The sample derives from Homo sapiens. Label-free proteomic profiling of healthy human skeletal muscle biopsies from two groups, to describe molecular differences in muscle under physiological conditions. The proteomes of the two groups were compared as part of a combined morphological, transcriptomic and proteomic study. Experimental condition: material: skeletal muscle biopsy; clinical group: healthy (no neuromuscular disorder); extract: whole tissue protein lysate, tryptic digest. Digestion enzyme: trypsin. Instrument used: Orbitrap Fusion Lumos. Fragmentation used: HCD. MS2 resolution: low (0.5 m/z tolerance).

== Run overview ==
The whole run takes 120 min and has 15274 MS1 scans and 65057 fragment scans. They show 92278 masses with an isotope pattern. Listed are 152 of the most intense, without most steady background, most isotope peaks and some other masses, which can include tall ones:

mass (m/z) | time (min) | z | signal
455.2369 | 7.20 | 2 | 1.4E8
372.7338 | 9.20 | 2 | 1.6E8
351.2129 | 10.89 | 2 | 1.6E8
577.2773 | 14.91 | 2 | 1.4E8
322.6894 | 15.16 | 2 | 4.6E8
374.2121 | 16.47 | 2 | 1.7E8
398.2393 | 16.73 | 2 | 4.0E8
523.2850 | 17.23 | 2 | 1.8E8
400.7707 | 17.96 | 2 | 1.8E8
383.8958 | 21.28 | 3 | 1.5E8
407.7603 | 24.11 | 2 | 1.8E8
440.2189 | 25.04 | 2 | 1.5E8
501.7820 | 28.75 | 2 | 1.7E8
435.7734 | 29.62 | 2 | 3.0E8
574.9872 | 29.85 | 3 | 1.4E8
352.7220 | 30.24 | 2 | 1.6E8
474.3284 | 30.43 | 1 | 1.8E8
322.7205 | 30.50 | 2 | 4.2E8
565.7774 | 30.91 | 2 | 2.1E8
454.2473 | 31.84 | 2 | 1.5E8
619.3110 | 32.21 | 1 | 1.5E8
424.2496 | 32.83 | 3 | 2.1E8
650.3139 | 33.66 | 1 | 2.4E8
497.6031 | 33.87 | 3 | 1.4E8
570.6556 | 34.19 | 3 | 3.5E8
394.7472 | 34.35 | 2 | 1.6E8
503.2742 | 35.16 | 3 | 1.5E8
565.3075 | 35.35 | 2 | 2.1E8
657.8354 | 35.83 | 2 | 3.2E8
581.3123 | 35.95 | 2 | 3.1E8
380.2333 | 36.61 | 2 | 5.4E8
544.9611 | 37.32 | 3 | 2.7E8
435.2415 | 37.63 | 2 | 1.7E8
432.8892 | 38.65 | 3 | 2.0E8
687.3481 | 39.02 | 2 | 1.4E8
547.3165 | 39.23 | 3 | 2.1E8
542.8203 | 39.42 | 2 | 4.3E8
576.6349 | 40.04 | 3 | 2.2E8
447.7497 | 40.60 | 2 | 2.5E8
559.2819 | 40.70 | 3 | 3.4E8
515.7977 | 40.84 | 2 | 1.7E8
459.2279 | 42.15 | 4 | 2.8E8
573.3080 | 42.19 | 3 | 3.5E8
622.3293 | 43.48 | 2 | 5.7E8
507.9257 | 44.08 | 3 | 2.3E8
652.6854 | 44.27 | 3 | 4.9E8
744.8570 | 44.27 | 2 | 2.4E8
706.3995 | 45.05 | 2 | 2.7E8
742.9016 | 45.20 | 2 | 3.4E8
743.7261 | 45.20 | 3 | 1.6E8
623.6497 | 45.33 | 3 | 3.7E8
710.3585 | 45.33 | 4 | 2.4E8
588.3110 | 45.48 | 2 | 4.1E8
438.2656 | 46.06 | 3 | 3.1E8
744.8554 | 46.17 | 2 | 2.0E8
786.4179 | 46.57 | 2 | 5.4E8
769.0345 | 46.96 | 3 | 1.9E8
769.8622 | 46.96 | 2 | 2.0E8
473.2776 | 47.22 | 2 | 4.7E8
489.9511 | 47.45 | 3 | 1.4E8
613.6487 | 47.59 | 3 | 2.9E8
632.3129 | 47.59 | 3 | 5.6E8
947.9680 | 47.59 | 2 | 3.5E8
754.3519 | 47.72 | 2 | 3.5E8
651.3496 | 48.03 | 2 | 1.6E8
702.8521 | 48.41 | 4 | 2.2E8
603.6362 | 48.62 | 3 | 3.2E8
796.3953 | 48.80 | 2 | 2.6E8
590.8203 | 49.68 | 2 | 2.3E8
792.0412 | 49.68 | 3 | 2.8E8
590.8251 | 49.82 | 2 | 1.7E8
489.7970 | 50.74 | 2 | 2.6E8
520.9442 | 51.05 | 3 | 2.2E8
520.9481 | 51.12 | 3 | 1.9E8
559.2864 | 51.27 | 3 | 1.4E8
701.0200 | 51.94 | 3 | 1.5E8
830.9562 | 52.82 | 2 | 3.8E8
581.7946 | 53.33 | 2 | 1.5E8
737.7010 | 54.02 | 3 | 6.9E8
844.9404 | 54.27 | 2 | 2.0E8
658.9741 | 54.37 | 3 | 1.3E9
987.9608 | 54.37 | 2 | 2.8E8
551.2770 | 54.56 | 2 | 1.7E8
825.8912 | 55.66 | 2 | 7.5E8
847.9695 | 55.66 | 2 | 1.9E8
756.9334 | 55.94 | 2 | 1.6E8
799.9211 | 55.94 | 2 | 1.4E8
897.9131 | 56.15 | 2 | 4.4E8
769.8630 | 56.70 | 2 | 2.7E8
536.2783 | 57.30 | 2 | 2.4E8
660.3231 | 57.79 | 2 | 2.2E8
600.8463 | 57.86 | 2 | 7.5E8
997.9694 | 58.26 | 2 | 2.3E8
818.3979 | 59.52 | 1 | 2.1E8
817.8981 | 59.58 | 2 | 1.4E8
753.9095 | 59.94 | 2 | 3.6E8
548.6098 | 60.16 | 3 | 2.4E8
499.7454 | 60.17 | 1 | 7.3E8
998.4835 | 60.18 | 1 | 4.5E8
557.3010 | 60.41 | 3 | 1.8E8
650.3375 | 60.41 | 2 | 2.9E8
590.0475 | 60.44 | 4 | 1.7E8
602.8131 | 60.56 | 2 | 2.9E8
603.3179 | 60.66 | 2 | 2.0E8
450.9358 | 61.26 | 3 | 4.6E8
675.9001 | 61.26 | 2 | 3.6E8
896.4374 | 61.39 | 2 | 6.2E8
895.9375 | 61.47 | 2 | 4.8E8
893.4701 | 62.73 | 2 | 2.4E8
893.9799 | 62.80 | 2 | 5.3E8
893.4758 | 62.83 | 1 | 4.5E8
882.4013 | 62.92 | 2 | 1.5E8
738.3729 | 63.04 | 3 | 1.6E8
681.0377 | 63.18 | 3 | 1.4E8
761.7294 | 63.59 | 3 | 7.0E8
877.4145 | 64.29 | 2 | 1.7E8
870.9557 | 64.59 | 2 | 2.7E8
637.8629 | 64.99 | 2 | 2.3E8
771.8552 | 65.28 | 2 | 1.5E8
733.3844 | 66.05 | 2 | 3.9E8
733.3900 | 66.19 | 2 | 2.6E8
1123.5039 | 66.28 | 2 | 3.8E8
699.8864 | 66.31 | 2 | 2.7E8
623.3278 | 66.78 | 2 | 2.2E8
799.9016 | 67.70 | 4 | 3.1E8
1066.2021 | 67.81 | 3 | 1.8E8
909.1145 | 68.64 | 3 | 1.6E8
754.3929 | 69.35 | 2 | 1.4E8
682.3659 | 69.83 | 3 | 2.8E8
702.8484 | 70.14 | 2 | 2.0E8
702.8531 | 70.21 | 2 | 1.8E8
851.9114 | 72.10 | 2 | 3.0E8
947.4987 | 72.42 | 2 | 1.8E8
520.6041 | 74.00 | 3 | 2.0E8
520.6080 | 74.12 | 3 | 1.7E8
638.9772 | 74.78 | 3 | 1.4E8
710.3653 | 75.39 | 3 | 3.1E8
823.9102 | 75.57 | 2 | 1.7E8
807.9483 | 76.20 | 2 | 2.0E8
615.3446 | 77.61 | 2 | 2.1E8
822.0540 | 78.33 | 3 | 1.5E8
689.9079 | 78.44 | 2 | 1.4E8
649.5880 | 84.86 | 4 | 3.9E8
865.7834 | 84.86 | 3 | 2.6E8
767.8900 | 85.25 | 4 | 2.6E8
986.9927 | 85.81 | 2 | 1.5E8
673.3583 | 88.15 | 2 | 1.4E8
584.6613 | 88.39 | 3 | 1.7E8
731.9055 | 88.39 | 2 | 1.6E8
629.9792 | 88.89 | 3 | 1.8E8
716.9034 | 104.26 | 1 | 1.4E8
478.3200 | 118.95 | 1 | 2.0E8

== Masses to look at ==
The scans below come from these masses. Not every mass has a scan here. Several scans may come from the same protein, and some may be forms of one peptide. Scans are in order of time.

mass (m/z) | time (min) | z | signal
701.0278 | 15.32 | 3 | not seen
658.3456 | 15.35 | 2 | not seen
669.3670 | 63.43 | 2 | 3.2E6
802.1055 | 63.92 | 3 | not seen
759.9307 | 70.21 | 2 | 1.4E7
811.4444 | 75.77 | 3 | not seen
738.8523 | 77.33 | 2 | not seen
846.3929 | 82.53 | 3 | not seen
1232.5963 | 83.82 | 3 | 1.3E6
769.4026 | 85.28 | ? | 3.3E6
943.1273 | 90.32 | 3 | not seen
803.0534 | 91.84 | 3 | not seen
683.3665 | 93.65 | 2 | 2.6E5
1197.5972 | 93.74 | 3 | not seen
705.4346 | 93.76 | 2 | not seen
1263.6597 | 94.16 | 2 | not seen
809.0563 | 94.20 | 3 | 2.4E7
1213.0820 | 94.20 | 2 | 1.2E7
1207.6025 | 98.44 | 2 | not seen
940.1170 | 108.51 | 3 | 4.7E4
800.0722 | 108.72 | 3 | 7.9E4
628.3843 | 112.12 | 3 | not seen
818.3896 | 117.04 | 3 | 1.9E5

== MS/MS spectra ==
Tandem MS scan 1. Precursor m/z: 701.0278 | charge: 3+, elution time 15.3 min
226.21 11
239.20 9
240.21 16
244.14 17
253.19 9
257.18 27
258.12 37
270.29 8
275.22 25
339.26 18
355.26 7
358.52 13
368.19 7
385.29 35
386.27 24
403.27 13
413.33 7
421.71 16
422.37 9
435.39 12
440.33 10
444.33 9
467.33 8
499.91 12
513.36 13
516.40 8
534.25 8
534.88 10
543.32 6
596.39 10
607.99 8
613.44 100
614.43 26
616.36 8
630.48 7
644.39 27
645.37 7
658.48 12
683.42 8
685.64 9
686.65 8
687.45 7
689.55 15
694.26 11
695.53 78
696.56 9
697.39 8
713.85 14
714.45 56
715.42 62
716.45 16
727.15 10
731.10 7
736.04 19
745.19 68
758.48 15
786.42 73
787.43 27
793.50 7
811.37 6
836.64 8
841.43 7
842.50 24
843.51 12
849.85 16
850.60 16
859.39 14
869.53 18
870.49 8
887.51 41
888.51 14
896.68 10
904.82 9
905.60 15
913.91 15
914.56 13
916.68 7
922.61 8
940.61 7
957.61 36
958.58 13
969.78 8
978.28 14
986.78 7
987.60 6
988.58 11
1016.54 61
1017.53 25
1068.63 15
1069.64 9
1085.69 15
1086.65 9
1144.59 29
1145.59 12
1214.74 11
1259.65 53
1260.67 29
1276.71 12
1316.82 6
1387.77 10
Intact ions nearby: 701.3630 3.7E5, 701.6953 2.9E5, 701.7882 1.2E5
Fragment matches: 253.19 -> b2-NH3, 257.18 -> y2-H2O or b4(2+), 270.29 -> b2, 275.22 -> y2, 358.52 -> b6(2+), 368.19 -> b3-NH3, 385.29 -> b3, 403.27 -> y3, 444.33 -> b8(2+), 499.91 -> b9-H2O(2+), 513.36 -> b4, 516.40 -> y4, 534.25 -> y9-H2O(2+), 543.32 -> y9(2+), 596.39 -> y5-NH3, 607.99 -> y10(2+), 613.44 -> y5, 614.43 -> y5+i, 616.36 -> a5, 630.48 -> b11(2+), 644.39 -> b5, 645.37 -> b5+i, 658.48 -> y11(2+), 694.26 -> y12(2+) or b12(2+), 714.45 -> y6, 715.42 -> b6, 716.45 -> b6+i, 736.04 -> b13-H2O(2+), 745.19 -> b13(2+), 758.48 -> a7, 786.42 -> b7, 787.43 -> b7+i, 793.50 -> b14(2+), 842.50 -> y7, 843.51 -> y7+i, 869.53 -> b8-H2O, 887.51 -> b8, 888.51 -> b8+i, 916.68 -> y16(2+), 940.61 -> y8-NH3, 957.61 -> y8, 958.58 -> y8+i, 978.28 -> b17(2+), 1016.54 -> b9, 1017.53 -> b9+i, 1068.63 -> y9-NH3, 1069.64 -> y9-NH3+i, 1085.69 -> y9, 1086.65 -> y9+i, 1144.59 -> b10, 1145.59 -> b10+i, 1214.74 -> y10, 1259.65 -> b11, 1260.67 -> b11+i, 1387.77 -> b12
Candidate peptides:
* IRDQMAATEQDKTPLQQK (prob. 99%)

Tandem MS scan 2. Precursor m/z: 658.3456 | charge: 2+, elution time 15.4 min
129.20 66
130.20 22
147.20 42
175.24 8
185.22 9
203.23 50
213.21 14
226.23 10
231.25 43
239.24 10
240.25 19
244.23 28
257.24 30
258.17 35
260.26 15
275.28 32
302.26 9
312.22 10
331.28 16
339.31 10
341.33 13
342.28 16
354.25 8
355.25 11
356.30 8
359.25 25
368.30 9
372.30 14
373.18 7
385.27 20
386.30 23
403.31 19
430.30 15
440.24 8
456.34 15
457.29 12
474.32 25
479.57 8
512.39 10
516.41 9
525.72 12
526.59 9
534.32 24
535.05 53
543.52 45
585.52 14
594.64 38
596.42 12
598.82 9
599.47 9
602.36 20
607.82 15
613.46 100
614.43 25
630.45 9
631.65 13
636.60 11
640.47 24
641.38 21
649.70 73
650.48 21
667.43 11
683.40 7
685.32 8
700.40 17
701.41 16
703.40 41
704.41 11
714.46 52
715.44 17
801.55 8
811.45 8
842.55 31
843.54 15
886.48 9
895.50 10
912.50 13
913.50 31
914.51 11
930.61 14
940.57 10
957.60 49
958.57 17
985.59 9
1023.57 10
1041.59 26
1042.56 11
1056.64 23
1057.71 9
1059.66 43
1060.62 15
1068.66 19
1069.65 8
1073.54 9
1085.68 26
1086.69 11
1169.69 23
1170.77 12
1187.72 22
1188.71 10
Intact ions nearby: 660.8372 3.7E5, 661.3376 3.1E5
Relative to scan 1, the neutral mass is about 785.38 Da lighter. Recurring here: that scan's y3, y4, y5, y6, y7, y8, y9 and y9(2+). Moved by the same mass: that scan's b9 to 231.25 (b2 here), b10 to 359.25 (b3 here), b11 to 474.32 (b4 here), b12 to 602.36 (b5 here).
Fragment matches: 129.20 -> y1-H2O, 147.20 -> y1, 203.23 -> a2, 213.21 -> b2-H2O, 231.25 -> b2, 257.24 -> y2-H2O, 258.17 -> y2-NH3, 275.28 -> y2, 331.28 -> a3, 342.28 -> b3-NH3, 359.25 -> b3, 385.27 -> y3-H2O, 386.30 -> y3-NH3, 403.31 -> y3, 456.34 -> b4-H2O, 474.32 -> b4, 479.57 -> y8(2+), 516.41 -> y4, 543.52 -> y9(2+), 596.42 -> y5-NH3, 602.36 -> b5, 613.46 -> y5, 614.43 -> y5+i, 649.70 -> prec-H2O(2+), 685.32 -> b6-H2O, 703.40 -> b6, 704.41 -> b6+i, 714.46 -> y6, 715.44 -> y6+i, 842.55 -> y7, 843.54 -> y7+i, 895.50 -> b8-H2O, 913.50 -> b8, 914.51 -> b8+i, 940.57 -> y8-NH3, 957.60 -> y8, 958.57 -> y8+i, 1023.57 -> b9-H2O, 1041.59 -> b9, 1042.56 -> b9+i, 1068.66 -> y9-NH3, 1069.65 -> y9-NH3+i, 1085.68 -> y9, 1086.69 -> y9+i, 1169.69 -> b10, 1170.77 -> b10+i
Candidate peptides:
* TEQDKTPLQQK (prob. 99%)

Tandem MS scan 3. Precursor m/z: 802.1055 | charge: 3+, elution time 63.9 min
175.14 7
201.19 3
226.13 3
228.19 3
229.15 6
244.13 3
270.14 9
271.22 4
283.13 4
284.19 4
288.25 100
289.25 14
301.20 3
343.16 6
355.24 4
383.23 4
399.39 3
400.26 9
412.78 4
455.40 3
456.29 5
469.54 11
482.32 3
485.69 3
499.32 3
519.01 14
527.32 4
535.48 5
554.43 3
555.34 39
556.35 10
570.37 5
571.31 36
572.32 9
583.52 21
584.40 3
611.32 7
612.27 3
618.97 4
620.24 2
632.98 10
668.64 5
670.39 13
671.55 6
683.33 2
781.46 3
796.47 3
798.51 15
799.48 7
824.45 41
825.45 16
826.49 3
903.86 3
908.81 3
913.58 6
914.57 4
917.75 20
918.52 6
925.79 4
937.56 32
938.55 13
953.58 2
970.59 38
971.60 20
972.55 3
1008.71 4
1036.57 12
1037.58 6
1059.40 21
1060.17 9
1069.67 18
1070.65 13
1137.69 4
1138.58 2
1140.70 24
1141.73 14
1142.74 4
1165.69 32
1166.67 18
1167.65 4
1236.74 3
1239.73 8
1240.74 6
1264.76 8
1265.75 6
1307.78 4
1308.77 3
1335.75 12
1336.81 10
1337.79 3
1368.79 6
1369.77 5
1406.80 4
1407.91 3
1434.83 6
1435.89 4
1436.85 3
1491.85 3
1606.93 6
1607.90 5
Fragment matches: 175.14 -> y1, 228.19 -> b2, 270.14 -> y2-H2O, 288.25 -> y2, 343.16 -> b3, 355.24 -> b7(2+), 412.78 -> b8(2+), 469.54 -> b9(2+), 519.01 -> b10(2+), 555.34 -> b5, 556.35 -> b5+i, 571.31 -> y5, 572.32 -> y5+i, 583.52 -> b11(2+), 632.98 -> b12(2+), 670.39 -> y6, 671.55 -> y6+i, 781.46 -> y7-NH3, 798.51 -> y7, 799.48 -> y7+i, 824.45 -> b8, 825.45 -> b8+i, 913.58 -> y8, 914.57 -> y8+i, 917.75 -> b18(2+), 937.56 -> b9, 938.55 -> b9+i, 953.58 -> y9-NH3, 970.59 -> y9, 971.60 -> y9+i, 1036.57 -> b10, 1037.58 -> b10+i, 1059.40 -> b21(2+), 1069.67 -> y10, 1070.65 -> y10+i, 1140.70 -> y11, 1141.73 -> y11+i, 1165.69 -> b11, 1166.67 -> b11+i, 1239.73 -> y12, 1240.74 -> y12+i, 1264.76 -> b12, 1265.75 -> b12+i, 1335.75 -> b13, 1336.81 -> b13+i, 1368.79 -> y13, 1369.77 -> y13+i, 1434.83 -> b14, 1435.89 -> b14+i, 1491.85 -> b15, 1606.93 -> b16, 1607.90 -> b16+i
Candidate peptides:
* ARDIVPGDIVEVAVGDKVPADIR (prob. 45%)
* ARDIVPGDIVEVAVGDKVPADLR (prob. 45%)
The I/L forms fit the peaks equally well.

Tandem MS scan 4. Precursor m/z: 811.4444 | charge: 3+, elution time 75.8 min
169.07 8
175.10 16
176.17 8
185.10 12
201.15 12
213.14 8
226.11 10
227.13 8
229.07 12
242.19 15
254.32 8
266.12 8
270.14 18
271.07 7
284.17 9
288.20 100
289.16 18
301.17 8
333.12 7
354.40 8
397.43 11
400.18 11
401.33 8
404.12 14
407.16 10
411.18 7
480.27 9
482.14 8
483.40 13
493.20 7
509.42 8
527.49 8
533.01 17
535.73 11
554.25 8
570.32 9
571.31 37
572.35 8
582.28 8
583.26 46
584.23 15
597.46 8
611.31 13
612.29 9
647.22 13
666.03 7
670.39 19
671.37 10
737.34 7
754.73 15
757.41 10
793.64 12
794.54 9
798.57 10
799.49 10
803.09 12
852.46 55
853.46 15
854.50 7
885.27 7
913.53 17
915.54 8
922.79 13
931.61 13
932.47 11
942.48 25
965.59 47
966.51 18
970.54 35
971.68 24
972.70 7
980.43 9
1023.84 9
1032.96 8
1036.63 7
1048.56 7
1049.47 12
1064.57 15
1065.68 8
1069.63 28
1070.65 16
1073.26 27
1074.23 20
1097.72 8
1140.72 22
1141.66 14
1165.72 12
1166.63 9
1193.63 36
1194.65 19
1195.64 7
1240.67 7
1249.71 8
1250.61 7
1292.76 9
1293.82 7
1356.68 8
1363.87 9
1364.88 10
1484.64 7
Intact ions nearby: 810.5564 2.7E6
Fragment matches: 175.10 -> y1, 288.20 -> y2, 483.40 -> b9(2+), 533.01 -> b10(2+), 554.25 -> y5-NH3, 571.31 -> y5, 572.35 -> y5+i, 583.26 -> b5, 584.23 -> b5+i, 597.46 -> b11(2+), 670.39 -> y6, 671.37 -> y6+i, 737.34 -> b7, 798.57 -> y7, 852.46 -> b8, 853.46 -> b8+i, 913.53 -> y8, 931.61 -> b18(2+), 965.59 -> b9, 966.51 -> b9+i, 970.54 -> y9, 971.68 -> y9+i, 1036.63 -> a10, 1064.57 -> b10, 1065.68 -> b10+i, 1069.63 -> y10, 1070.65 -> y10+i, 1073.26 -> b21(2+), 1140.72 -> y11, 1141.66 -> y11+i, 1193.63 -> b11, 1194.65 -> b11+i, 1292.76 -> b12, 1293.82 -> b12+i, 1363.87 -> b13, 1364.88 -> b13+i
Candidate peptides:
* [Formyl]-ARDIVPGDIVEVAVGDKVPADIR (prob. 25%)
* [Formyl]-ARDIVPGDIVEVAVGDKVPADLR (prob. 5%)
The I/L forms fit the peaks equally well.

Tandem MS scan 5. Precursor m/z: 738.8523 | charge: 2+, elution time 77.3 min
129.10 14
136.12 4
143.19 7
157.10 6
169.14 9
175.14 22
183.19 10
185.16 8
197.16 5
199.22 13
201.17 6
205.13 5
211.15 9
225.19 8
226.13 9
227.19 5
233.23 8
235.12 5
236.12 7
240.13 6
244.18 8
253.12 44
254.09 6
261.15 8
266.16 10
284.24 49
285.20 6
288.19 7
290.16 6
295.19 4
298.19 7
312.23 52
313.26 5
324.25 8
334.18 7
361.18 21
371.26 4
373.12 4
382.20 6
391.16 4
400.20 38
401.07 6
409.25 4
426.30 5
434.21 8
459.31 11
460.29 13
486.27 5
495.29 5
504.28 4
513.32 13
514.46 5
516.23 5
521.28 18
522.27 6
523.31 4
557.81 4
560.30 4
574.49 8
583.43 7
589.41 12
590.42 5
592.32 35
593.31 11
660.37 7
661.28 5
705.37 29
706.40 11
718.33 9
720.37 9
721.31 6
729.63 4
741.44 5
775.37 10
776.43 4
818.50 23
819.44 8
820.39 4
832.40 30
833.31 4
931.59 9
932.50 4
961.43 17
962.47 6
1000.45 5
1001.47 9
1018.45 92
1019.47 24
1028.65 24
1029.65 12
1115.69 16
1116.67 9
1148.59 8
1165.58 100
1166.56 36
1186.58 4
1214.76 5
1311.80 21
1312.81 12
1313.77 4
Fragment matches: 157.10 -> y1-H2O, 175.14 -> y1, 199.22 -> b2, 284.24 -> a3, 290.16 -> y2, 312.23 -> b3, 361.18 -> y3, 459.31 -> b4, 460.29 -> y4, 516.23 -> b5, 583.43 -> y10(2+), 589.41 -> y5, 590.42 -> y5+i, 718.33 -> y6, 741.44 -> b7-H2O, 832.40 -> y7, 833.31 -> y7+i, 961.43 -> y8, 962.47 -> y8+i, 1001.47 -> y9-NH3, 1018.45 -> y9, 1019.47 -> y9+i, 1148.59 -> y10-NH3, 1165.58 -> y10, 1166.56 -> y10+i
Candidate peptides:
* [Formyl]-IGIFGENEEVADR (prob. 90%)

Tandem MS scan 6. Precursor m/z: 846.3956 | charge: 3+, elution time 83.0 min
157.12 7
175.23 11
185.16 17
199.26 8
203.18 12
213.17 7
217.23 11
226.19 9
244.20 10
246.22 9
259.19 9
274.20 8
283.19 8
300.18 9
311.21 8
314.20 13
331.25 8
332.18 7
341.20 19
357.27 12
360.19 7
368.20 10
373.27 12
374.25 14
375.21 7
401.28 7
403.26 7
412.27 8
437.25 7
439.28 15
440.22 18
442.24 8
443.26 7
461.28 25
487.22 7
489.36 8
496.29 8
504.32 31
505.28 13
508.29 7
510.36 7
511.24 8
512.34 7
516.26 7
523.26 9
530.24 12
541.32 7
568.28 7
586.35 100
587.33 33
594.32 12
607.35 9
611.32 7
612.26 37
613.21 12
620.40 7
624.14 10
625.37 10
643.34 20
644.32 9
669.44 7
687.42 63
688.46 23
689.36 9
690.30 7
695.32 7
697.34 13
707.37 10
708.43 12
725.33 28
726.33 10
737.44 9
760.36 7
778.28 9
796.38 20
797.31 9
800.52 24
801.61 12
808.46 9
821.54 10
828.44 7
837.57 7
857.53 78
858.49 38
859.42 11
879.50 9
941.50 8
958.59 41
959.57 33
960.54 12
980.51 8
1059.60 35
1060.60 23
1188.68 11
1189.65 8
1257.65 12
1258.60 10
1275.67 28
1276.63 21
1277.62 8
Fragment matches: 175.23 -> a2, 185.16 -> b2-H2O, 203.18 -> b2, 246.22 -> y2, 314.20 -> b3-H2O, 357.27 -> y3-NH3, 374.25 -> y3, 461.28 -> b4, 489.36 -> y4, 568.28 -> y5-H2O, 586.35 -> y5, 587.33 -> y5+i, 612.26 -> b5, 613.21 -> b5+i, 669.44 -> y6-H2O, 687.42 -> y6, 688.46 -> y6+i, 697.34 -> a6, 725.33 -> b6, 726.33 -> b6+i, 796.38 -> b7, 797.31 -> b7+i, 800.52 -> y7, 801.61 -> y7+i, 857.53 -> y8, 858.49 -> y8+i, 941.50 -> y9-NH3 or b8-H2O, 958.59 -> y9, 1059.60 -> y10, 1060.60 -> y10+i, 1188.68 -> y11, 1189.65 -> y11+i, 1257.65 -> y12-H2O, 1258.60 -> y12-H2O+i, 1275.67 -> y12, 1276.63 -> y12+i
Candidate peptides:
* TTEEC[Trioxidation]LAYFGVSETTGLTPDQVK (prob. 90%)

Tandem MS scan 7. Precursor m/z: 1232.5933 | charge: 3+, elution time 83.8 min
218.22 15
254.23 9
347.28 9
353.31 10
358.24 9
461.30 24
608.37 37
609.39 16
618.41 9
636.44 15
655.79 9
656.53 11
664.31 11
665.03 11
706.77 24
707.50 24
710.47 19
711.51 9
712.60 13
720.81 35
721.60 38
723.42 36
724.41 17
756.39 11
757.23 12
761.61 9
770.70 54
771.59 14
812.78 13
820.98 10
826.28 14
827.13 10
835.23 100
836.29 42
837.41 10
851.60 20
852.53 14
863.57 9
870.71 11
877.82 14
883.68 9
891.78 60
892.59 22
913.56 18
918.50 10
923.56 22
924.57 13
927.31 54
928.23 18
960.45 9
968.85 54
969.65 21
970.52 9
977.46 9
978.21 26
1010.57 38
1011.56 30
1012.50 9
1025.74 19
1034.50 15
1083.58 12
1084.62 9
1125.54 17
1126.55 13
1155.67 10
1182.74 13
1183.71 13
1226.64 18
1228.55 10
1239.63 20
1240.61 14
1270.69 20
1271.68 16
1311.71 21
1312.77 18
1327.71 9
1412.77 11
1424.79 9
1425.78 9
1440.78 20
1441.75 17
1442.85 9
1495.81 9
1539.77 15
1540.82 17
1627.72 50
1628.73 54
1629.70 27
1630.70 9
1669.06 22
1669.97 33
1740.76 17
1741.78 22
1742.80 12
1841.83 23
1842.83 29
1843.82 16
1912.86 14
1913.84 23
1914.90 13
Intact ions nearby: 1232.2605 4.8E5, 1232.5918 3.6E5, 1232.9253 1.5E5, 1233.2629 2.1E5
Fragment matches: 218.22 -> y2, 347.28 -> y3, 358.24 -> b3, 461.30 -> y4, 608.37 -> y5, 609.39 -> y5+i, 664.31 -> b12(2+), 710.47 -> b6, 711.51 -> b6+i, 720.81 -> b13(2+), 723.42 -> y6, 724.41 -> y6+i, 770.70 -> b14(2+), 835.23 -> b15(2+), 891.78 -> b16(2+), 923.56 -> y8, 924.57 -> y8+i, 927.31 -> b17(2+), 968.85 -> b18-H2O(2+), 977.46 -> b18(2+), 1010.57 -> y9, 1011.56 -> y9+i, 1125.54 -> y10, 1126.55 -> y10+i, 1155.67 -> b10, 1226.64 -> prec-H2O(3+), 1239.63 -> y11, 1240.61 -> y11+i, 1270.69 -> b11, 1271.68 -> b11+i, 1327.71 -> b12, 1412.77 -> a13, 1440.78 -> b13, 1441.75 -> b13+i, 1539.77 -> b14, 1540.82 -> b14+i, 1629.70 -> y15, 1630.70 -> y15+i, 1669.97 -> y31(2+), 1742.80 -> y16
Candidate peptides:
* NDKPVRPGQYDGLVELATICALCNDSSLDFNEAK (prob. 99%)

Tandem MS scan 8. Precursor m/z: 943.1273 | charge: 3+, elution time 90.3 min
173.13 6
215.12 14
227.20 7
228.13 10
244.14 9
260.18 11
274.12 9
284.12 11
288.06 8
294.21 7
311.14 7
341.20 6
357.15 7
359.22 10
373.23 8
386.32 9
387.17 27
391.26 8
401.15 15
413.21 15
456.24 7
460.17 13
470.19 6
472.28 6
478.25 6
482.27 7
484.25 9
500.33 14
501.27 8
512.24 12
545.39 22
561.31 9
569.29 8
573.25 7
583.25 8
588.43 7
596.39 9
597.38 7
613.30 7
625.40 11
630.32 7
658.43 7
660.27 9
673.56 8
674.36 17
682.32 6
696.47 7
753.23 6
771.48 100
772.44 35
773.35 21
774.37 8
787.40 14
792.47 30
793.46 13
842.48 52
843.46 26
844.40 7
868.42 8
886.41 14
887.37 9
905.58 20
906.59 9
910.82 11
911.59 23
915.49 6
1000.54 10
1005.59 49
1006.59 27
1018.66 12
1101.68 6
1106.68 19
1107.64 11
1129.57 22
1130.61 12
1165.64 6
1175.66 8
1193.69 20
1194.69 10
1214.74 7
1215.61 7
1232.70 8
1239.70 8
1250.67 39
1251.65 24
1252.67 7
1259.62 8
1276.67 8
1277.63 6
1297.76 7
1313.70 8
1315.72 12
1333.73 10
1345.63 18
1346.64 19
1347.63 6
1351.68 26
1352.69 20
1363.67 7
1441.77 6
Fragment matches: 215.12 -> b2, 244.14 -> a3, 260.18 -> y2, 341.20 -> y3-H2O, 359.22 -> y3 or a4, 386.32 -> y7(2+), 387.17 -> b4, 472.28 -> a5, 482.27 -> b5-H2O, 500.33 -> b5, 545.39 -> y5, 660.27 -> b6, 674.36 -> y6, 771.48 -> y7, 772.44 -> y7+i, 842.48 -> y8, 843.46 -> y8+i, 868.42 -> b8-H2O, 886.41 -> b8, 887.37 -> b8+i, 1000.54 -> b9, 1005.59 -> y9, 1006.59 -> y9+i, 1106.68 -> y10, 1107.64 -> y10+i, 1129.57 -> b10, 1130.61 -> b10+i, 1175.66 -> y11-H2O, 1193.69 -> y11, 1194.69 -> y11+i, 1232.70 -> y12-H2O, 1250.67 -> y12, 1251.65 -> y12+i, 1259.62 -> b11-NH3, 1276.67 -> b11, 1277.63 -> b11+i, 1333.73 -> y13-H2O, 1345.63 -> b12-H2O, 1346.64 -> b12-NH3, 1347.63 -> b12-NH3+i, 1351.68 -> y13, 1352.69 -> y13+i, 1363.67 -> b12
Candidate peptides:
* VDGDIC[Carbamidomethyl]LLNEFSITGSTYAPEGEVLK (prob. 99%)

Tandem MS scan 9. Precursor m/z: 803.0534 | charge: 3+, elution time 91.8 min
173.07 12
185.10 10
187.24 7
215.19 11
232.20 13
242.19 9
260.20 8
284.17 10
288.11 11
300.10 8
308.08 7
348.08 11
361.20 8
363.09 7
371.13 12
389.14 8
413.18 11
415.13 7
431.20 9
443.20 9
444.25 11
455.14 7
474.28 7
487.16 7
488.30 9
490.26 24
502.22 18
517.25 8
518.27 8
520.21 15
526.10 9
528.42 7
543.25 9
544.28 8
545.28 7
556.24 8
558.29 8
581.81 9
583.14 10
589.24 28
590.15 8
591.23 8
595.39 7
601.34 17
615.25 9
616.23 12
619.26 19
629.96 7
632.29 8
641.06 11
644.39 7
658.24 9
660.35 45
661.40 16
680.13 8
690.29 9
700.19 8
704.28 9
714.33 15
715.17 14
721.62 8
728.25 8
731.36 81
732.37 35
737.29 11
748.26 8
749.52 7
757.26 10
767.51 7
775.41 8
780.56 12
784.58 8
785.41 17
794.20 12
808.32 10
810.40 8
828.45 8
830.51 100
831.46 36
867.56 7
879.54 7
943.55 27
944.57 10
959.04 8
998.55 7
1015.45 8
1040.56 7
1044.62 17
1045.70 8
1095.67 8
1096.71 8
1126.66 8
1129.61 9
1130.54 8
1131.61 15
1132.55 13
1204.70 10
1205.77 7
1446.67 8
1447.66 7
Fragment matches: 173.07 -> b2, 232.20 -> y2, 242.19 -> b3-H2O, 260.20 -> b3, 361.20 -> y3, 371.13 -> b4-H2O, 389.14 -> b4, 490.26 -> y4, 502.22 -> b5-H2O, 520.21 -> b5, 556.24 -> b11-H2O(2+), 589.24 -> y5, 590.15 -> y5+i, 601.34 -> b6-H2O, 619.26 -> b6, 629.96 -> b12-H2O(2+), 660.35 -> y6, 661.40 -> y6+i, 714.33 -> b7-H2O or y7-NH3, 731.36 -> y7, 775.41 -> a8, 780.56 -> b15-H2O(2+), 785.41 -> b8-H2O, 830.51 -> y8, 831.46 -> y8+i, 943.55 -> y9, 1015.45 -> b10, 1044.62 -> y10, 1045.70 -> y10+i, 1129.61 -> b11, 1130.54 -> b11+i, 1131.61 -> y11, 1132.55 -> y11+i, 1446.67 -> b14-H2O
Candidate peptides:
* TASEMVLAD[Dehydrated]DNFSTIVAAVEEGR (prob. 40%)
* TASEMVLADD[Dehydrated]NFSTIVAAVEEGR (prob. 40%)
Positional isomers that this scan does not fully resolve.

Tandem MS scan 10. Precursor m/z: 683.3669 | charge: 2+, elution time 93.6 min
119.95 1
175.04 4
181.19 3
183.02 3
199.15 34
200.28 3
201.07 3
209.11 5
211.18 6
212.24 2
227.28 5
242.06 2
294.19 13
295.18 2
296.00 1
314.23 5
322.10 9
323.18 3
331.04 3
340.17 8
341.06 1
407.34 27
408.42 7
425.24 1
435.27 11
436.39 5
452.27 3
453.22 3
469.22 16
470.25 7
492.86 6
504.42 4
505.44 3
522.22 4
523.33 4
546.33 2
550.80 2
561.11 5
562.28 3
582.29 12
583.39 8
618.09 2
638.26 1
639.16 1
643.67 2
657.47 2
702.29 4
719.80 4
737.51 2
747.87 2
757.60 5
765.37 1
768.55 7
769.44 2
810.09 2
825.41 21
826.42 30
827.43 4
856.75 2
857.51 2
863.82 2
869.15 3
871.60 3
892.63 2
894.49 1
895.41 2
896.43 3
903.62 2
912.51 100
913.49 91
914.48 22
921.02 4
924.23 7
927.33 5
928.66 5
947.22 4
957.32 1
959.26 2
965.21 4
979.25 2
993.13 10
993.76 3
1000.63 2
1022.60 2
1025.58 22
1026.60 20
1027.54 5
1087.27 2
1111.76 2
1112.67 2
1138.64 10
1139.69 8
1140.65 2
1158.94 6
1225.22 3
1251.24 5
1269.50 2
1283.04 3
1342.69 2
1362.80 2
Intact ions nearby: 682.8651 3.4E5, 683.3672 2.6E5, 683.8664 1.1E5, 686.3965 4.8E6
Fragment matches: 175.04 -> y1, 199.15 -> a2, 209.11 -> b2-H2O, 322.10 -> y2 or b3-H2O, 340.17 -> b3, 435.27 -> b4-H2O, 452.27 -> y3-NH3, 453.22 -> b4, 469.22 -> y3, 470.25 -> y3+i, 522.22 -> b5-H2O, 582.29 -> y4, 765.37 -> b7-H2O, 768.55 -> y5, 769.44 -> y5+i, 825.41 -> y6, 896.43 -> b8, 912.51 -> y7, 1025.58 -> y8, 1138.64 -> y9, 1139.69 -> y9+i
Candidate peptides:
* EPLISGWLFFR picked at isotope +1 (prob. 90%)

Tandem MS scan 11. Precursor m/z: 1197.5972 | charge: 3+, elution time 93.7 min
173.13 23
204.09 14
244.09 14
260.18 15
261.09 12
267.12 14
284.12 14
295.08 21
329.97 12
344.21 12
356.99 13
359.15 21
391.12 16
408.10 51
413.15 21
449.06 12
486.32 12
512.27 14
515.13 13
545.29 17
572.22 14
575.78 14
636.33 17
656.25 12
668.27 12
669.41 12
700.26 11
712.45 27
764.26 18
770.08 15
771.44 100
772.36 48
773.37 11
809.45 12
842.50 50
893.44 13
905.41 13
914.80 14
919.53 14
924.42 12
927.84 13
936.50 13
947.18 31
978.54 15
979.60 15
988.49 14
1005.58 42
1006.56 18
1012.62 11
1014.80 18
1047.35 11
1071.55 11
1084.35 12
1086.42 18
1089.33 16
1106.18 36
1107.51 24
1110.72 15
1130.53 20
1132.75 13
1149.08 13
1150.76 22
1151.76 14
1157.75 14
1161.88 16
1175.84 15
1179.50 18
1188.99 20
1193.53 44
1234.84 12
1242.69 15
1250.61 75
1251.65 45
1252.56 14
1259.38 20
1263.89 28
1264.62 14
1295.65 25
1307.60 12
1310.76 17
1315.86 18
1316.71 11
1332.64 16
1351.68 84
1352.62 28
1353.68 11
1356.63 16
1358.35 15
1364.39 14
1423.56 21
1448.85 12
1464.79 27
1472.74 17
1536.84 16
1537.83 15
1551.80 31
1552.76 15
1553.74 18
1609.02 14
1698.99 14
Relative to scan 8, the neutral mass is about 763.41 Da heavier. The peaks in common include scan 8's y2, y5, y7, y8, y9, y11, y12 and y13. Moved by the same mass: scan 8's b2 to 978.54 (b8 here), b6 to 1423.56 (b12 here).
Fragment matches: 260.18 -> y2, 267.12 -> a2, 295.08 -> b2, 359.15 -> y3, 408.10 -> b3, 545.29 -> y5, 575.78 -> b10(2+), 636.33 -> b5, 712.45 -> b12(2+), 764.26 -> b6, 771.44 -> y7, 772.36 -> y7+i, 842.50 -> y8, 914.80 -> y17(2+), 947.18 -> b16(2+), 978.54 -> b8, 988.49 -> y9-NH3, 1005.58 -> y9, 1006.56 -> y9+i, 1193.53 -> y11, 1250.61 -> y12, 1251.65 -> y12+i, 1307.60 -> y24(2+), 1351.68 -> y13, 1352.62 -> y13+i, 1423.56 -> b12, 1464.79 -> y14, 1536.84 -> b13, 1537.83 -> b13+i, 1551.80 -> y15, 1552.76 -> y15+i, 1698.99 -> y16
Candidate peptides:
* M[Oxidation]FIIDKVDGDIC[Carbamidomethyl]LLNEFSITGSTYAPEGEVLK (prob. 99%)

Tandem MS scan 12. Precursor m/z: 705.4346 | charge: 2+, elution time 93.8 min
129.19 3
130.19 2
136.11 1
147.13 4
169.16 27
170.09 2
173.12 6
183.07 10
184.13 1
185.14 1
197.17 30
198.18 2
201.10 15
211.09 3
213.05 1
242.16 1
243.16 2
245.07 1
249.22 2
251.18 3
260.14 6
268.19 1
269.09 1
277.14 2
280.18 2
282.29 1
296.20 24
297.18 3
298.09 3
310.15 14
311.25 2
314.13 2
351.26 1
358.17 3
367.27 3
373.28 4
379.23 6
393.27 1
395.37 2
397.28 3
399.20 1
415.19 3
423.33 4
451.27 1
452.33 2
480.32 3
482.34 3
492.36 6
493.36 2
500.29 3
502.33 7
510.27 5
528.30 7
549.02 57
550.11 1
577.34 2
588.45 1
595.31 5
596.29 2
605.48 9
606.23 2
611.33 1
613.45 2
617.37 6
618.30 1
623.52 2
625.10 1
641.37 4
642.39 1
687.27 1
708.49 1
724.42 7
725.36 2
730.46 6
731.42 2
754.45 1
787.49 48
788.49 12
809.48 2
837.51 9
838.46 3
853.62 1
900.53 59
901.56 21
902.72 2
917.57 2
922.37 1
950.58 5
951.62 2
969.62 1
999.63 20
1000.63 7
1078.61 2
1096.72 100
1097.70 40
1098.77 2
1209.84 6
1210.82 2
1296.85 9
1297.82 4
Fragment matches: 129.19 -> y1-H2O, 147.13 -> y1, 173.12 -> a2, 183.07 -> b2-H2O, 201.10 -> b2, 260.14 -> y2, 296.20 -> b3-H2O, 373.28 -> y3, 482.34 -> a5, 492.36 -> b5-H2O, 500.29 -> y9(2+), 502.33 -> y4, 510.27 -> b5, 549.02 -> y10(2+), 605.48 -> y11(2+) or b6-H2O, 617.37 -> y5, 618.30 -> y5+i, 730.46 -> y6, 731.42 -> y6+i, 787.49 -> y7, 788.49 -> y7+i, 900.53 -> y8, 901.56 -> y8+i, 999.63 -> y9, 1000.63 -> y9+i, 1096.72 -> y10, 1097.70 -> y10+i, 1209.84 -> y11, 1210.82 -> y11+i, 1296.85 -> y12, 1297.82 -> y12+i
Candidate peptides:
* ISLPVIGLDEILK (prob. 99%)

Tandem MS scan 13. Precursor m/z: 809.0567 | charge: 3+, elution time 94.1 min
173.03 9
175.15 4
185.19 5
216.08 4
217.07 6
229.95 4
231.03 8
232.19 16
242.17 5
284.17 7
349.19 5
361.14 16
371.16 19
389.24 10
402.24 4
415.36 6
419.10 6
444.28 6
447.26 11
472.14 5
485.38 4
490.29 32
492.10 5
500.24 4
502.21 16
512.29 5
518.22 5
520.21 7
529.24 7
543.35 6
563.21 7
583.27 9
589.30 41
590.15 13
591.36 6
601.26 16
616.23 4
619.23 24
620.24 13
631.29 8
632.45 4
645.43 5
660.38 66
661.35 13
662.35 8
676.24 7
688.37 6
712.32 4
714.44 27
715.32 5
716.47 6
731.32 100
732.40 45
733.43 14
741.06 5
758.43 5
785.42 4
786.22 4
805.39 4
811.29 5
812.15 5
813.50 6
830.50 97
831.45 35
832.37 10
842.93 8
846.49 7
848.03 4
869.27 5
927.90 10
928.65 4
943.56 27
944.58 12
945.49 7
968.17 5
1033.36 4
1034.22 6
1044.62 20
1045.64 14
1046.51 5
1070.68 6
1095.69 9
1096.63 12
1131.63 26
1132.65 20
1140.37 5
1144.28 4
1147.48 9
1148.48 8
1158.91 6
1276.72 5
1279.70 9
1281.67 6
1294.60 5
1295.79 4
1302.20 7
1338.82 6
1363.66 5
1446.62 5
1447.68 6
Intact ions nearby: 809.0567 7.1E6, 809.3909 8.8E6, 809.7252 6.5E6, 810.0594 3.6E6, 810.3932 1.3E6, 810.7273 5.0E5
Fragment matches: 173.03 -> b2, 175.15 -> y1, 232.19 -> y2, 242.17 -> b3-H2O, 361.14 -> y3, 371.16 -> b4-H2O, 389.24 -> b4, 490.29 -> y4, 502.21 -> b5-H2O, 520.21 -> b5, 589.30 -> y5, 590.15 -> y5+i, 601.26 -> b6-H2O, 619.23 -> b6, 620.24 -> b6+i, 660.38 -> y6, 661.35 -> y6+i, 714.44 -> b7-H2O or y7-NH3, 731.32 -> y7, 785.42 -> b8-H2O, 830.50 -> y8, 831.45 -> y8+i, 943.56 -> y9, 944.58 -> y9+i, 1044.62 -> y10, 1045.64 -> y10+i, 1131.63 -> y11, 1132.65 -> y11+i, 1147.48 -> b11, 1148.48 -> b11+i, 1294.60 -> b12, 1295.79 -> b12+i, 1363.66 -> b13-H2O
Candidate peptides:
* TASEMVLADDNFSTIVAAVEEGR (prob. 99%)

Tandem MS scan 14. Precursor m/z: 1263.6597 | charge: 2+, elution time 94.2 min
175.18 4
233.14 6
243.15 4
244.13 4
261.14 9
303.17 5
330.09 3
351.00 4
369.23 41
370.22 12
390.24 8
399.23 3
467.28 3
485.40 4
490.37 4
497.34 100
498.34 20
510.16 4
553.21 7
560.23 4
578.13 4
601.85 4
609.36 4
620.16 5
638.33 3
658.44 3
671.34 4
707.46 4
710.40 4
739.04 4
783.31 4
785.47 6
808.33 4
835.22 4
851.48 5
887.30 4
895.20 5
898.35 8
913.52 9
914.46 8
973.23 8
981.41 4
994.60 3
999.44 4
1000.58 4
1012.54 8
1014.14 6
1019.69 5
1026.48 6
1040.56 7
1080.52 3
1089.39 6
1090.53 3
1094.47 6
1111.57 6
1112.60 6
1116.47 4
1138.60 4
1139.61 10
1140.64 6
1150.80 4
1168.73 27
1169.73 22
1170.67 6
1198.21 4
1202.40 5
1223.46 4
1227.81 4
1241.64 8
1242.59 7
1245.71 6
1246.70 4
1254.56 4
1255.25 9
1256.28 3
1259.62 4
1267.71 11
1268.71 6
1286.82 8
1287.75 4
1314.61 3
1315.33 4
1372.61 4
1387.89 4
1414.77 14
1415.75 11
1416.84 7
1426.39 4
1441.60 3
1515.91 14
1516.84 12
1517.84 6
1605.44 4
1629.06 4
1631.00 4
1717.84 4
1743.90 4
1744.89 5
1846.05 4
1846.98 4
Fragment matches: 233.14 -> a2, 243.15 -> b2-H2O, 261.14 -> b2, 303.17 -> y2, 390.24 -> b3, 497.34 -> y4, 498.34 -> y4+i, 553.21 -> b4, 707.46 -> y6-H2O, 783.31 -> b6, 898.35 -> b7, 913.52 -> y8, 994.60 -> y9-H2O, 1012.54 -> y9, 1094.47 -> b9-H2O, 1111.57 -> y10, 1168.73 -> y11, 1169.73 -> y11+i, 1241.64 -> b10-H2O, 1259.62 -> b10, 1267.71 -> y12, 1268.71 -> y12+i, 1414.77 -> y13, 1515.91 -> y14, 1516.84 -> y14+i, 1629.06 -> y15, 1743.90 -> y16
Candidate peptides:
* FLEYETDLTFVGVVGMLDPPRK (prob. 90%)

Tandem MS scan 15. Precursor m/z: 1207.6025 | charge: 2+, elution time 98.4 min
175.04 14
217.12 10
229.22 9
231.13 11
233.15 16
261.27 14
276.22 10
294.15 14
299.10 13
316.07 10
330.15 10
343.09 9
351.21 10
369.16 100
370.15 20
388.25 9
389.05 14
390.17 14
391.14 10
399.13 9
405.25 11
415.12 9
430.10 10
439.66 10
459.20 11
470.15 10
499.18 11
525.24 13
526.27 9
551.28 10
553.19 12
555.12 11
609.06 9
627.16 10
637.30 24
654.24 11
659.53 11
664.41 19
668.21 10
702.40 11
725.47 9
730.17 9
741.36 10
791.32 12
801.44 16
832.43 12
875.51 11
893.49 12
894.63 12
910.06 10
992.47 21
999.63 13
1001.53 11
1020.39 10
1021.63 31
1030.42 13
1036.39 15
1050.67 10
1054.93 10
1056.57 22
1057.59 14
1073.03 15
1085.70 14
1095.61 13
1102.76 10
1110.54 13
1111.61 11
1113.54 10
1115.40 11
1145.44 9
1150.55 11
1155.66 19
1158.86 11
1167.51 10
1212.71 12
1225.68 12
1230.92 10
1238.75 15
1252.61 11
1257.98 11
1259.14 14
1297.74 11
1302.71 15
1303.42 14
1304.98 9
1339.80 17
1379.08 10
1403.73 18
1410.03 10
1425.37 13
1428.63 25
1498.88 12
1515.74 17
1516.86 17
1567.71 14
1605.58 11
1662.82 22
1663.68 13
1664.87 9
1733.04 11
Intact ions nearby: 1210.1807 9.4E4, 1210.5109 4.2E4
Relative to scan 14, this peptide measures about 112.11 Da lighter. The peaks in common include that scan's b2, b3 and b4. Moved by the same mass: scan 14's y8 to 801.44 (y7 here), y10 to 999.63 (y9 here), y11 to 1056.57 (y10 here), y12 to 1155.66 (y11 here), y13 to 1302.71 (y12 here).
Fragment matches: 175.04 -> y1, 233.15 -> a2, 261.27 -> b2, 351.21 -> y3-H2O, 369.16 -> y3, 370.15 -> y3+i, 390.17 -> b3, 525.24 -> a4, 553.19 -> b4, 654.24 -> a5, 664.41 -> b5-H2O, 702.40 -> y13(2+), 801.44 -> y7, 999.63 -> y9, 1056.57 -> y10, 1057.59 -> y10+i, 1155.66 -> y11, 1302.71 -> y12, 1403.73 -> y13, 1516.86 -> y14, 1733.04 -> y16
Candidate peptides:
* FLEYETDLTFVGVVGM[Oxidation]LDPPR (prob. 99%)

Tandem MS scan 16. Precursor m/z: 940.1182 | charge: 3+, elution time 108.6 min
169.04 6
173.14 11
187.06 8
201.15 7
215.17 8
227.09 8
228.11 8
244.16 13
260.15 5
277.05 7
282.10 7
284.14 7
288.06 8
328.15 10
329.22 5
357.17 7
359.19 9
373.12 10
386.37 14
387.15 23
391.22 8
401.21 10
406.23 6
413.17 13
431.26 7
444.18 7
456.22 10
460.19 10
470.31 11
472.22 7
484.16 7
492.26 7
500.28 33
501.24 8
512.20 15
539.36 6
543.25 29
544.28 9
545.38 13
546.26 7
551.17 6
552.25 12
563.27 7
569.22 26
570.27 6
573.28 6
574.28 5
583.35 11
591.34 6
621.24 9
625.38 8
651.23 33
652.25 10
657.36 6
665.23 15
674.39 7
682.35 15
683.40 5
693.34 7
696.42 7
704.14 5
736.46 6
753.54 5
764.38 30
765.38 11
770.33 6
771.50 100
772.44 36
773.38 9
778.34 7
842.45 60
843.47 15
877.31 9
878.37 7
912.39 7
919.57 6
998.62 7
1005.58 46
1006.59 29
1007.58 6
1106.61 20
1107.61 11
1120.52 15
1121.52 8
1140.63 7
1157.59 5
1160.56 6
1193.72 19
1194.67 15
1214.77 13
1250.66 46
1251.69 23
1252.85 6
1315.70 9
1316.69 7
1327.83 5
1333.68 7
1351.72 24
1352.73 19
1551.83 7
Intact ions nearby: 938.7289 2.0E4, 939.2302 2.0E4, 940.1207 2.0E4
Against scan 8, the neutral mass is about 9.03 Da lighter. Shared peaks include scan 8's y7, y7(2+), y8, y9, y10, y11, y12 and y13. Shifted by that mass: that scan's b6 to 651.23, b8 to 877.31, b10 to 1120.52.
Fragment matches: 187.06 -> a2, 215.17 -> b2, 244.16 -> a3, 260.15 -> y2, 359.19 -> a4 or y3, 386.37 -> y7(2+), 387.15 -> b4, 470.31 -> y4-H2O, 500.28 -> b5, 501.24 -> b5+i, 545.38 -> y5, 546.26 -> y5+i, 651.23 -> b6, 652.25 -> b6+i, 657.36 -> y6-NH3, 674.39 -> y6, 753.54 -> y7-H2O, 764.38 -> b7, 765.38 -> b7+i, 771.50 -> y7, 772.44 -> y7+i, 842.45 -> y8, 843.47 -> y8+i, 877.31 -> b8, 878.37 -> b8+i, 1005.58 -> y9, 1006.59 -> y9+i, 1106.61 -> y10, 1107.61 -> y10+i, 1120.52 -> b10, 1121.52 -> b10+i, 1193.72 -> y11, 1194.67 -> y11+i, 1250.66 -> y12, 1251.69 -> y12+i, 1327.83 -> b25-H2O(2+), 1333.68 -> y13-H2O, 1351.72 -> y13, 1352.73 -> y13+i, 1551.83 -> y15
Candidate peptides:
* VDGDIC[Trioxidation]LLNEFSITGSTYAPEGEVLK (prob. 90%)

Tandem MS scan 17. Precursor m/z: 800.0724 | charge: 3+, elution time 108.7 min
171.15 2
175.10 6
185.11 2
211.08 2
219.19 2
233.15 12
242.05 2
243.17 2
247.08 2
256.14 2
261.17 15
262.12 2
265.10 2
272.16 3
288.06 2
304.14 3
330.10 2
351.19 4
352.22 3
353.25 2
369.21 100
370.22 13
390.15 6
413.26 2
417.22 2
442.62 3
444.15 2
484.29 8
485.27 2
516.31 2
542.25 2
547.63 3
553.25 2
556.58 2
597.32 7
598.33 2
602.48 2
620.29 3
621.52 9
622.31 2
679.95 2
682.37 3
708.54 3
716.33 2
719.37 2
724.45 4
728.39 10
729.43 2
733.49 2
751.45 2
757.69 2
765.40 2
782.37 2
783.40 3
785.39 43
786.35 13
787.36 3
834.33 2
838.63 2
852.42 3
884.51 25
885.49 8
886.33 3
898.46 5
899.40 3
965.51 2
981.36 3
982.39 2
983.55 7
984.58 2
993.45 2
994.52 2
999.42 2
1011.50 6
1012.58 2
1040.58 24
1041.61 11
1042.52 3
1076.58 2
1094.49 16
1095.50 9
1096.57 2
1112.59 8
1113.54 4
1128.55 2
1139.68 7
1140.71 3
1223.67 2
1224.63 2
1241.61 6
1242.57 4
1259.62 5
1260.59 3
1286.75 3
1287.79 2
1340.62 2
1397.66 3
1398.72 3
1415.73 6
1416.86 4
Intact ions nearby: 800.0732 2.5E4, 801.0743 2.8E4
Relative to scan 15, the neutral mass is about 16.00 Da lighter. The peaks in common include that scan's b2, b3, b4, y1 and y3. Moved by the same mass: scan 15's y7 to 785.39, y9 to 983.55, y10 to 1040.58, y11 to 1139.68, y12 to 1286.75.
Fragment matches: 175.10 -> y1, 185.11 -> y3(2+), 233.15 -> a2, 261.17 -> b2, 272.16 -> y2, 351.19 -> y3-H2O, 369.21 -> y3, 370.22 -> y3+i, 390.15 -> b3, 484.29 -> y4, 485.27 -> y4+i, 553.25 -> b4, 597.32 -> y5, 598.33 -> y5+i, 621.52 -> b10-H2O(2+), 679.95 -> b11(2+), 682.37 -> b5, 708.54 -> b12(2+), 728.39 -> y6, 729.43 -> y6+i, 783.40 -> b6, 785.39 -> y7, 786.35 -> y7+i, 884.51 -> y8, 885.49 -> y8+i, 898.46 -> b7, 899.40 -> b7+i, 983.55 -> y9, 984.58 -> y9+i, 1011.50 -> b8, 1012.58 -> b8+i, 1040.58 -> y10, 1041.61 -> y10+i, 1094.49 -> b9-H2O, 1095.50 -> b9-H2O+i, 1112.59 -> b9 or b20(2+), 1139.68 -> y11, 1140.71 -> y11+i, 1241.61 -> b10-H2O, 1242.57 -> b10-H2O+i, 1259.62 -> b10, 1260.59 -> b10+i, 1286.75 -> y12, 1287.79 -> y12+i, 1397.66 -> b12-H2O, 1398.72 -> b12-H2O+i, 1415.73 -> b12, 1416.86 -> b12+i
Candidate peptides:
* FLEYETDLTFVGVVGMLDPPR (prob. 99%)

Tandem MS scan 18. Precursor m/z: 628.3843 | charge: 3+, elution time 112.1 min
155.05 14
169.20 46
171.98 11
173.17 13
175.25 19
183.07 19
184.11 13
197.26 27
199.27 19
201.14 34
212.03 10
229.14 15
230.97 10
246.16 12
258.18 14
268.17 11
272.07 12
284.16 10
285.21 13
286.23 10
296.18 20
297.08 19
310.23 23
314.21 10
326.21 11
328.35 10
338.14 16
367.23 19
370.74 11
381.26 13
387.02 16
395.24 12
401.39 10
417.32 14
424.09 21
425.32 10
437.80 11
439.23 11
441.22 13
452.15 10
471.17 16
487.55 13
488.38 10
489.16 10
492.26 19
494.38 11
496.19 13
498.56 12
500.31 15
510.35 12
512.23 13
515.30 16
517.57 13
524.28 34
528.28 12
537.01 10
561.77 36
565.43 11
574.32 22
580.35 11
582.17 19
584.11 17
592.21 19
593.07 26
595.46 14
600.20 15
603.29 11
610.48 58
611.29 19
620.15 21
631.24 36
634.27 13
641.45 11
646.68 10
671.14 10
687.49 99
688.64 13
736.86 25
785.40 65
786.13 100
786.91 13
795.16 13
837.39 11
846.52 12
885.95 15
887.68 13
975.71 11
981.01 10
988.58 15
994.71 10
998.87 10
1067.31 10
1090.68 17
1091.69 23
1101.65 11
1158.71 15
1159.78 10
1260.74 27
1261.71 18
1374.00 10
Compared with scan 12, the neutral mass is about 473.28 Da heavier. The peaks in common include scan 12's b2 and b5. Moved by the same mass, divided by the ion's charge: that scan's y3 to 846.52 (y7 here), y5 to 1090.68 (y9 here), y7 to 1260.74 (y11 here), y9(2+) to 736.86 (y13(2+) here), y10(2+) to 785.40 (y14(2+) here).
Fragment matches: 173.17 -> a2 or y3(2+), 175.25 -> y1, 183.07 -> b2-H2O, 201.14 -> b2, 229.14 -> y2-NH3, 246.16 -> y2, 296.18 -> b3-H2O, 314.21 -> b3, 492.26 -> y4, 510.35 -> b5, 524.28 -> y14(3+), 561.77 -> y15(3+), 595.46 -> a6, 631.24 -> y11(2+), 687.49 -> y12(2+), 736.86 -> y13(2+), 785.40 -> y14(2+), 846.52 -> y7, 1090.68 -> y9, 1260.74 -> y11, 1261.71 -> y11+i
Candidate peptides:
* ISLPVIGLDEILKFVAR (prob. 99%)

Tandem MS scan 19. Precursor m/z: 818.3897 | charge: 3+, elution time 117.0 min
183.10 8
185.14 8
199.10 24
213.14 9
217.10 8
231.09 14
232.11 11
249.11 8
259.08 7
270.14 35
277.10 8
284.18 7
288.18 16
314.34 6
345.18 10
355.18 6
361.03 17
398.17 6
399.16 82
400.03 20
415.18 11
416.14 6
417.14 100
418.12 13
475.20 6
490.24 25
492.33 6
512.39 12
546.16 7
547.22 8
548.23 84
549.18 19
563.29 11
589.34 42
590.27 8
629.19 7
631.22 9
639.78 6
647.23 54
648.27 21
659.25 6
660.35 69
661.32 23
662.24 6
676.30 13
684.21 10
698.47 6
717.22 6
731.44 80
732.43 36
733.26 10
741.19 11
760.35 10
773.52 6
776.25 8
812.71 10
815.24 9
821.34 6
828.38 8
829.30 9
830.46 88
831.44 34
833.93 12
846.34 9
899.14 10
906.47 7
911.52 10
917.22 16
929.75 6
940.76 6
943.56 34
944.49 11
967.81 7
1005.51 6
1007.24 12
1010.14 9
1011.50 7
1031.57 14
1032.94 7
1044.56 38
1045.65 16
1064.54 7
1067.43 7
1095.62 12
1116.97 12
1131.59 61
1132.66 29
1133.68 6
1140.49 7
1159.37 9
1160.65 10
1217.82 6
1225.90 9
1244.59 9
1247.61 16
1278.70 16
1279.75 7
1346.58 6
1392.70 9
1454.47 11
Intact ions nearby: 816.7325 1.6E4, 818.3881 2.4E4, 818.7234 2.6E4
Against scan 13, the neutral mass is about 28.00 Da heavier. Shared peaks include that scan's y4, y5, y6, y7, y8, y9, y10 and y11. Shifted by that mass: scan 13's b4 to 417.14, b5 to 548.23, b6 to 647.23.
Fragment matches: 183.10 -> b2-H2O, 232.11 -> y2, 270.14 -> b3-H2O, 288.18 -> b3, 399.16 -> b4-H2O, 400.03 -> b4-H2O+i, 417.14 -> b4, 418.12 -> b4+i, 490.24 -> y4, 548.23 -> b5, 549.18 -> b5+i, 589.34 -> y5, 590.27 -> y5+i, 629.19 -> b6-H2O, 639.78 -> y12(2+), 647.23 -> b6, 648.27 -> b6+i, 660.35 -> y6, 661.32 -> y6+i, 731.44 -> y7, 732.43 -> y7+i, 760.35 -> b7, 830.46 -> y8, 943.56 -> y9, 944.49 -> y9+i, 1010.14 -> y19-H2O(2+), 1044.56 -> y10, 1045.65 -> y10+i, 1131.59 -> y11, 1132.66 -> y11+i, 1278.70 -> y12, 1279.75 -> y12+i, 1392.70 -> y13
Candidate peptides:
* [Formyl]-TASEMVLADDNFSTIVAAVEEGR (prob. 90%)

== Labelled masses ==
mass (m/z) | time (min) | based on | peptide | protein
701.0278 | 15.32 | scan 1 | IRDQMAATEQDKTPLQQK | ATP2A1
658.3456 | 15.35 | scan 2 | TEQDKTPLQQK | ATP2A1
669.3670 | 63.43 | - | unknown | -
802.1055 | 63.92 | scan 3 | ARDIVPGDIVEVAVGDKVPADIR (I or L uncertain) | ATP2A1 (or a close relative)
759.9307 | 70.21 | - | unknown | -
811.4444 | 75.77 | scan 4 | [Formyl]-ARDIVPGDIVEVAVGDKVPADIR (only a guess) | ATP2A1 (or a close relative), if the peptide is right
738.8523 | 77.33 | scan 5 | [Formyl]-IGIFGENEEVADR | ATP2A1
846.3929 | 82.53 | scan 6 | TTEEC[Trioxidation]LAYFGVSETTGLTPDQVK | ATP2A1
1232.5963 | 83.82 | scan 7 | NDKPVRPGQYDGLVELATICALCNDSSLDFNEAK | ATP2A1
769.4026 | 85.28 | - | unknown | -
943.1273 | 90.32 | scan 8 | VDGDIC[Carbamidomethyl]LLNEFSITGSTYAPEGEVLK | ATP2A1
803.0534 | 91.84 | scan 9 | TASEMVLAD[Dehydrated]DNFSTIVAAVEEGR (only a guess) | ATP2A1 (or a close relative), if the peptide is right
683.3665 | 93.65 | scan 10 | EPLISGWLFFR picked at isotope +1 | ATP2A1 (or a close relative)
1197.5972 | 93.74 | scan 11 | M[Oxidation]FIIDKVDGDIC[Carbamidomethyl]LLNEFSITGSTYAPEGEVLK | ATP2A1
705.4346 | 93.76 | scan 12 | ISLPVIGLDEILK | ATP2A1
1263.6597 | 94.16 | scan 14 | FLEYETDLTFVGVVGMLDPPRK | ATP2A1
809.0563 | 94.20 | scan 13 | TASEMVLADDNFSTIVAAVEEGR | ATP2A1 (or a close relative)
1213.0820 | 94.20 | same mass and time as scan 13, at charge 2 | TASEMVLADDNFSTIVAAVEEGR | ATP2A1 (or a close relative)
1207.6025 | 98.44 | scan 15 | FLEYETDLTFVGVVGM[Oxidation]LDPPR | ATP2A1
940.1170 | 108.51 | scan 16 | VDGDIC[Trioxidation]LLNEFSITGSTYAPEGEVLK | ATP2A1
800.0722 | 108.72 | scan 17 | FLEYETDLTFVGVVGMLDPPR | ATP2A1
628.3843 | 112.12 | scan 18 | ISLPVIGLDEILKFVAR | ATP2A1
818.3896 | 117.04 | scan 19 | [Formyl]-TASEMVLADDNFSTIVAAVEEGR | ATP2A1 (or a close relative)

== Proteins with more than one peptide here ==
- Scans 1, 2, 3, 5, 6, 7, 8, 10, 11, 12, 13, 14, 15, 16, 17, 18 and 19: 14 peptides of Sarcoplasmic/endoplasmic reticulum calcium ATPase 1 (ATP2A1, O14983). These scans cover residues 8-30, 142-164, 235-252, 366-431, 584-605, 639-651, 729-751, 826-836 and 973-989 of its 1001 residues. 3 of the peptides could also come from a close relative. Scans 4 and 9 may belong here too.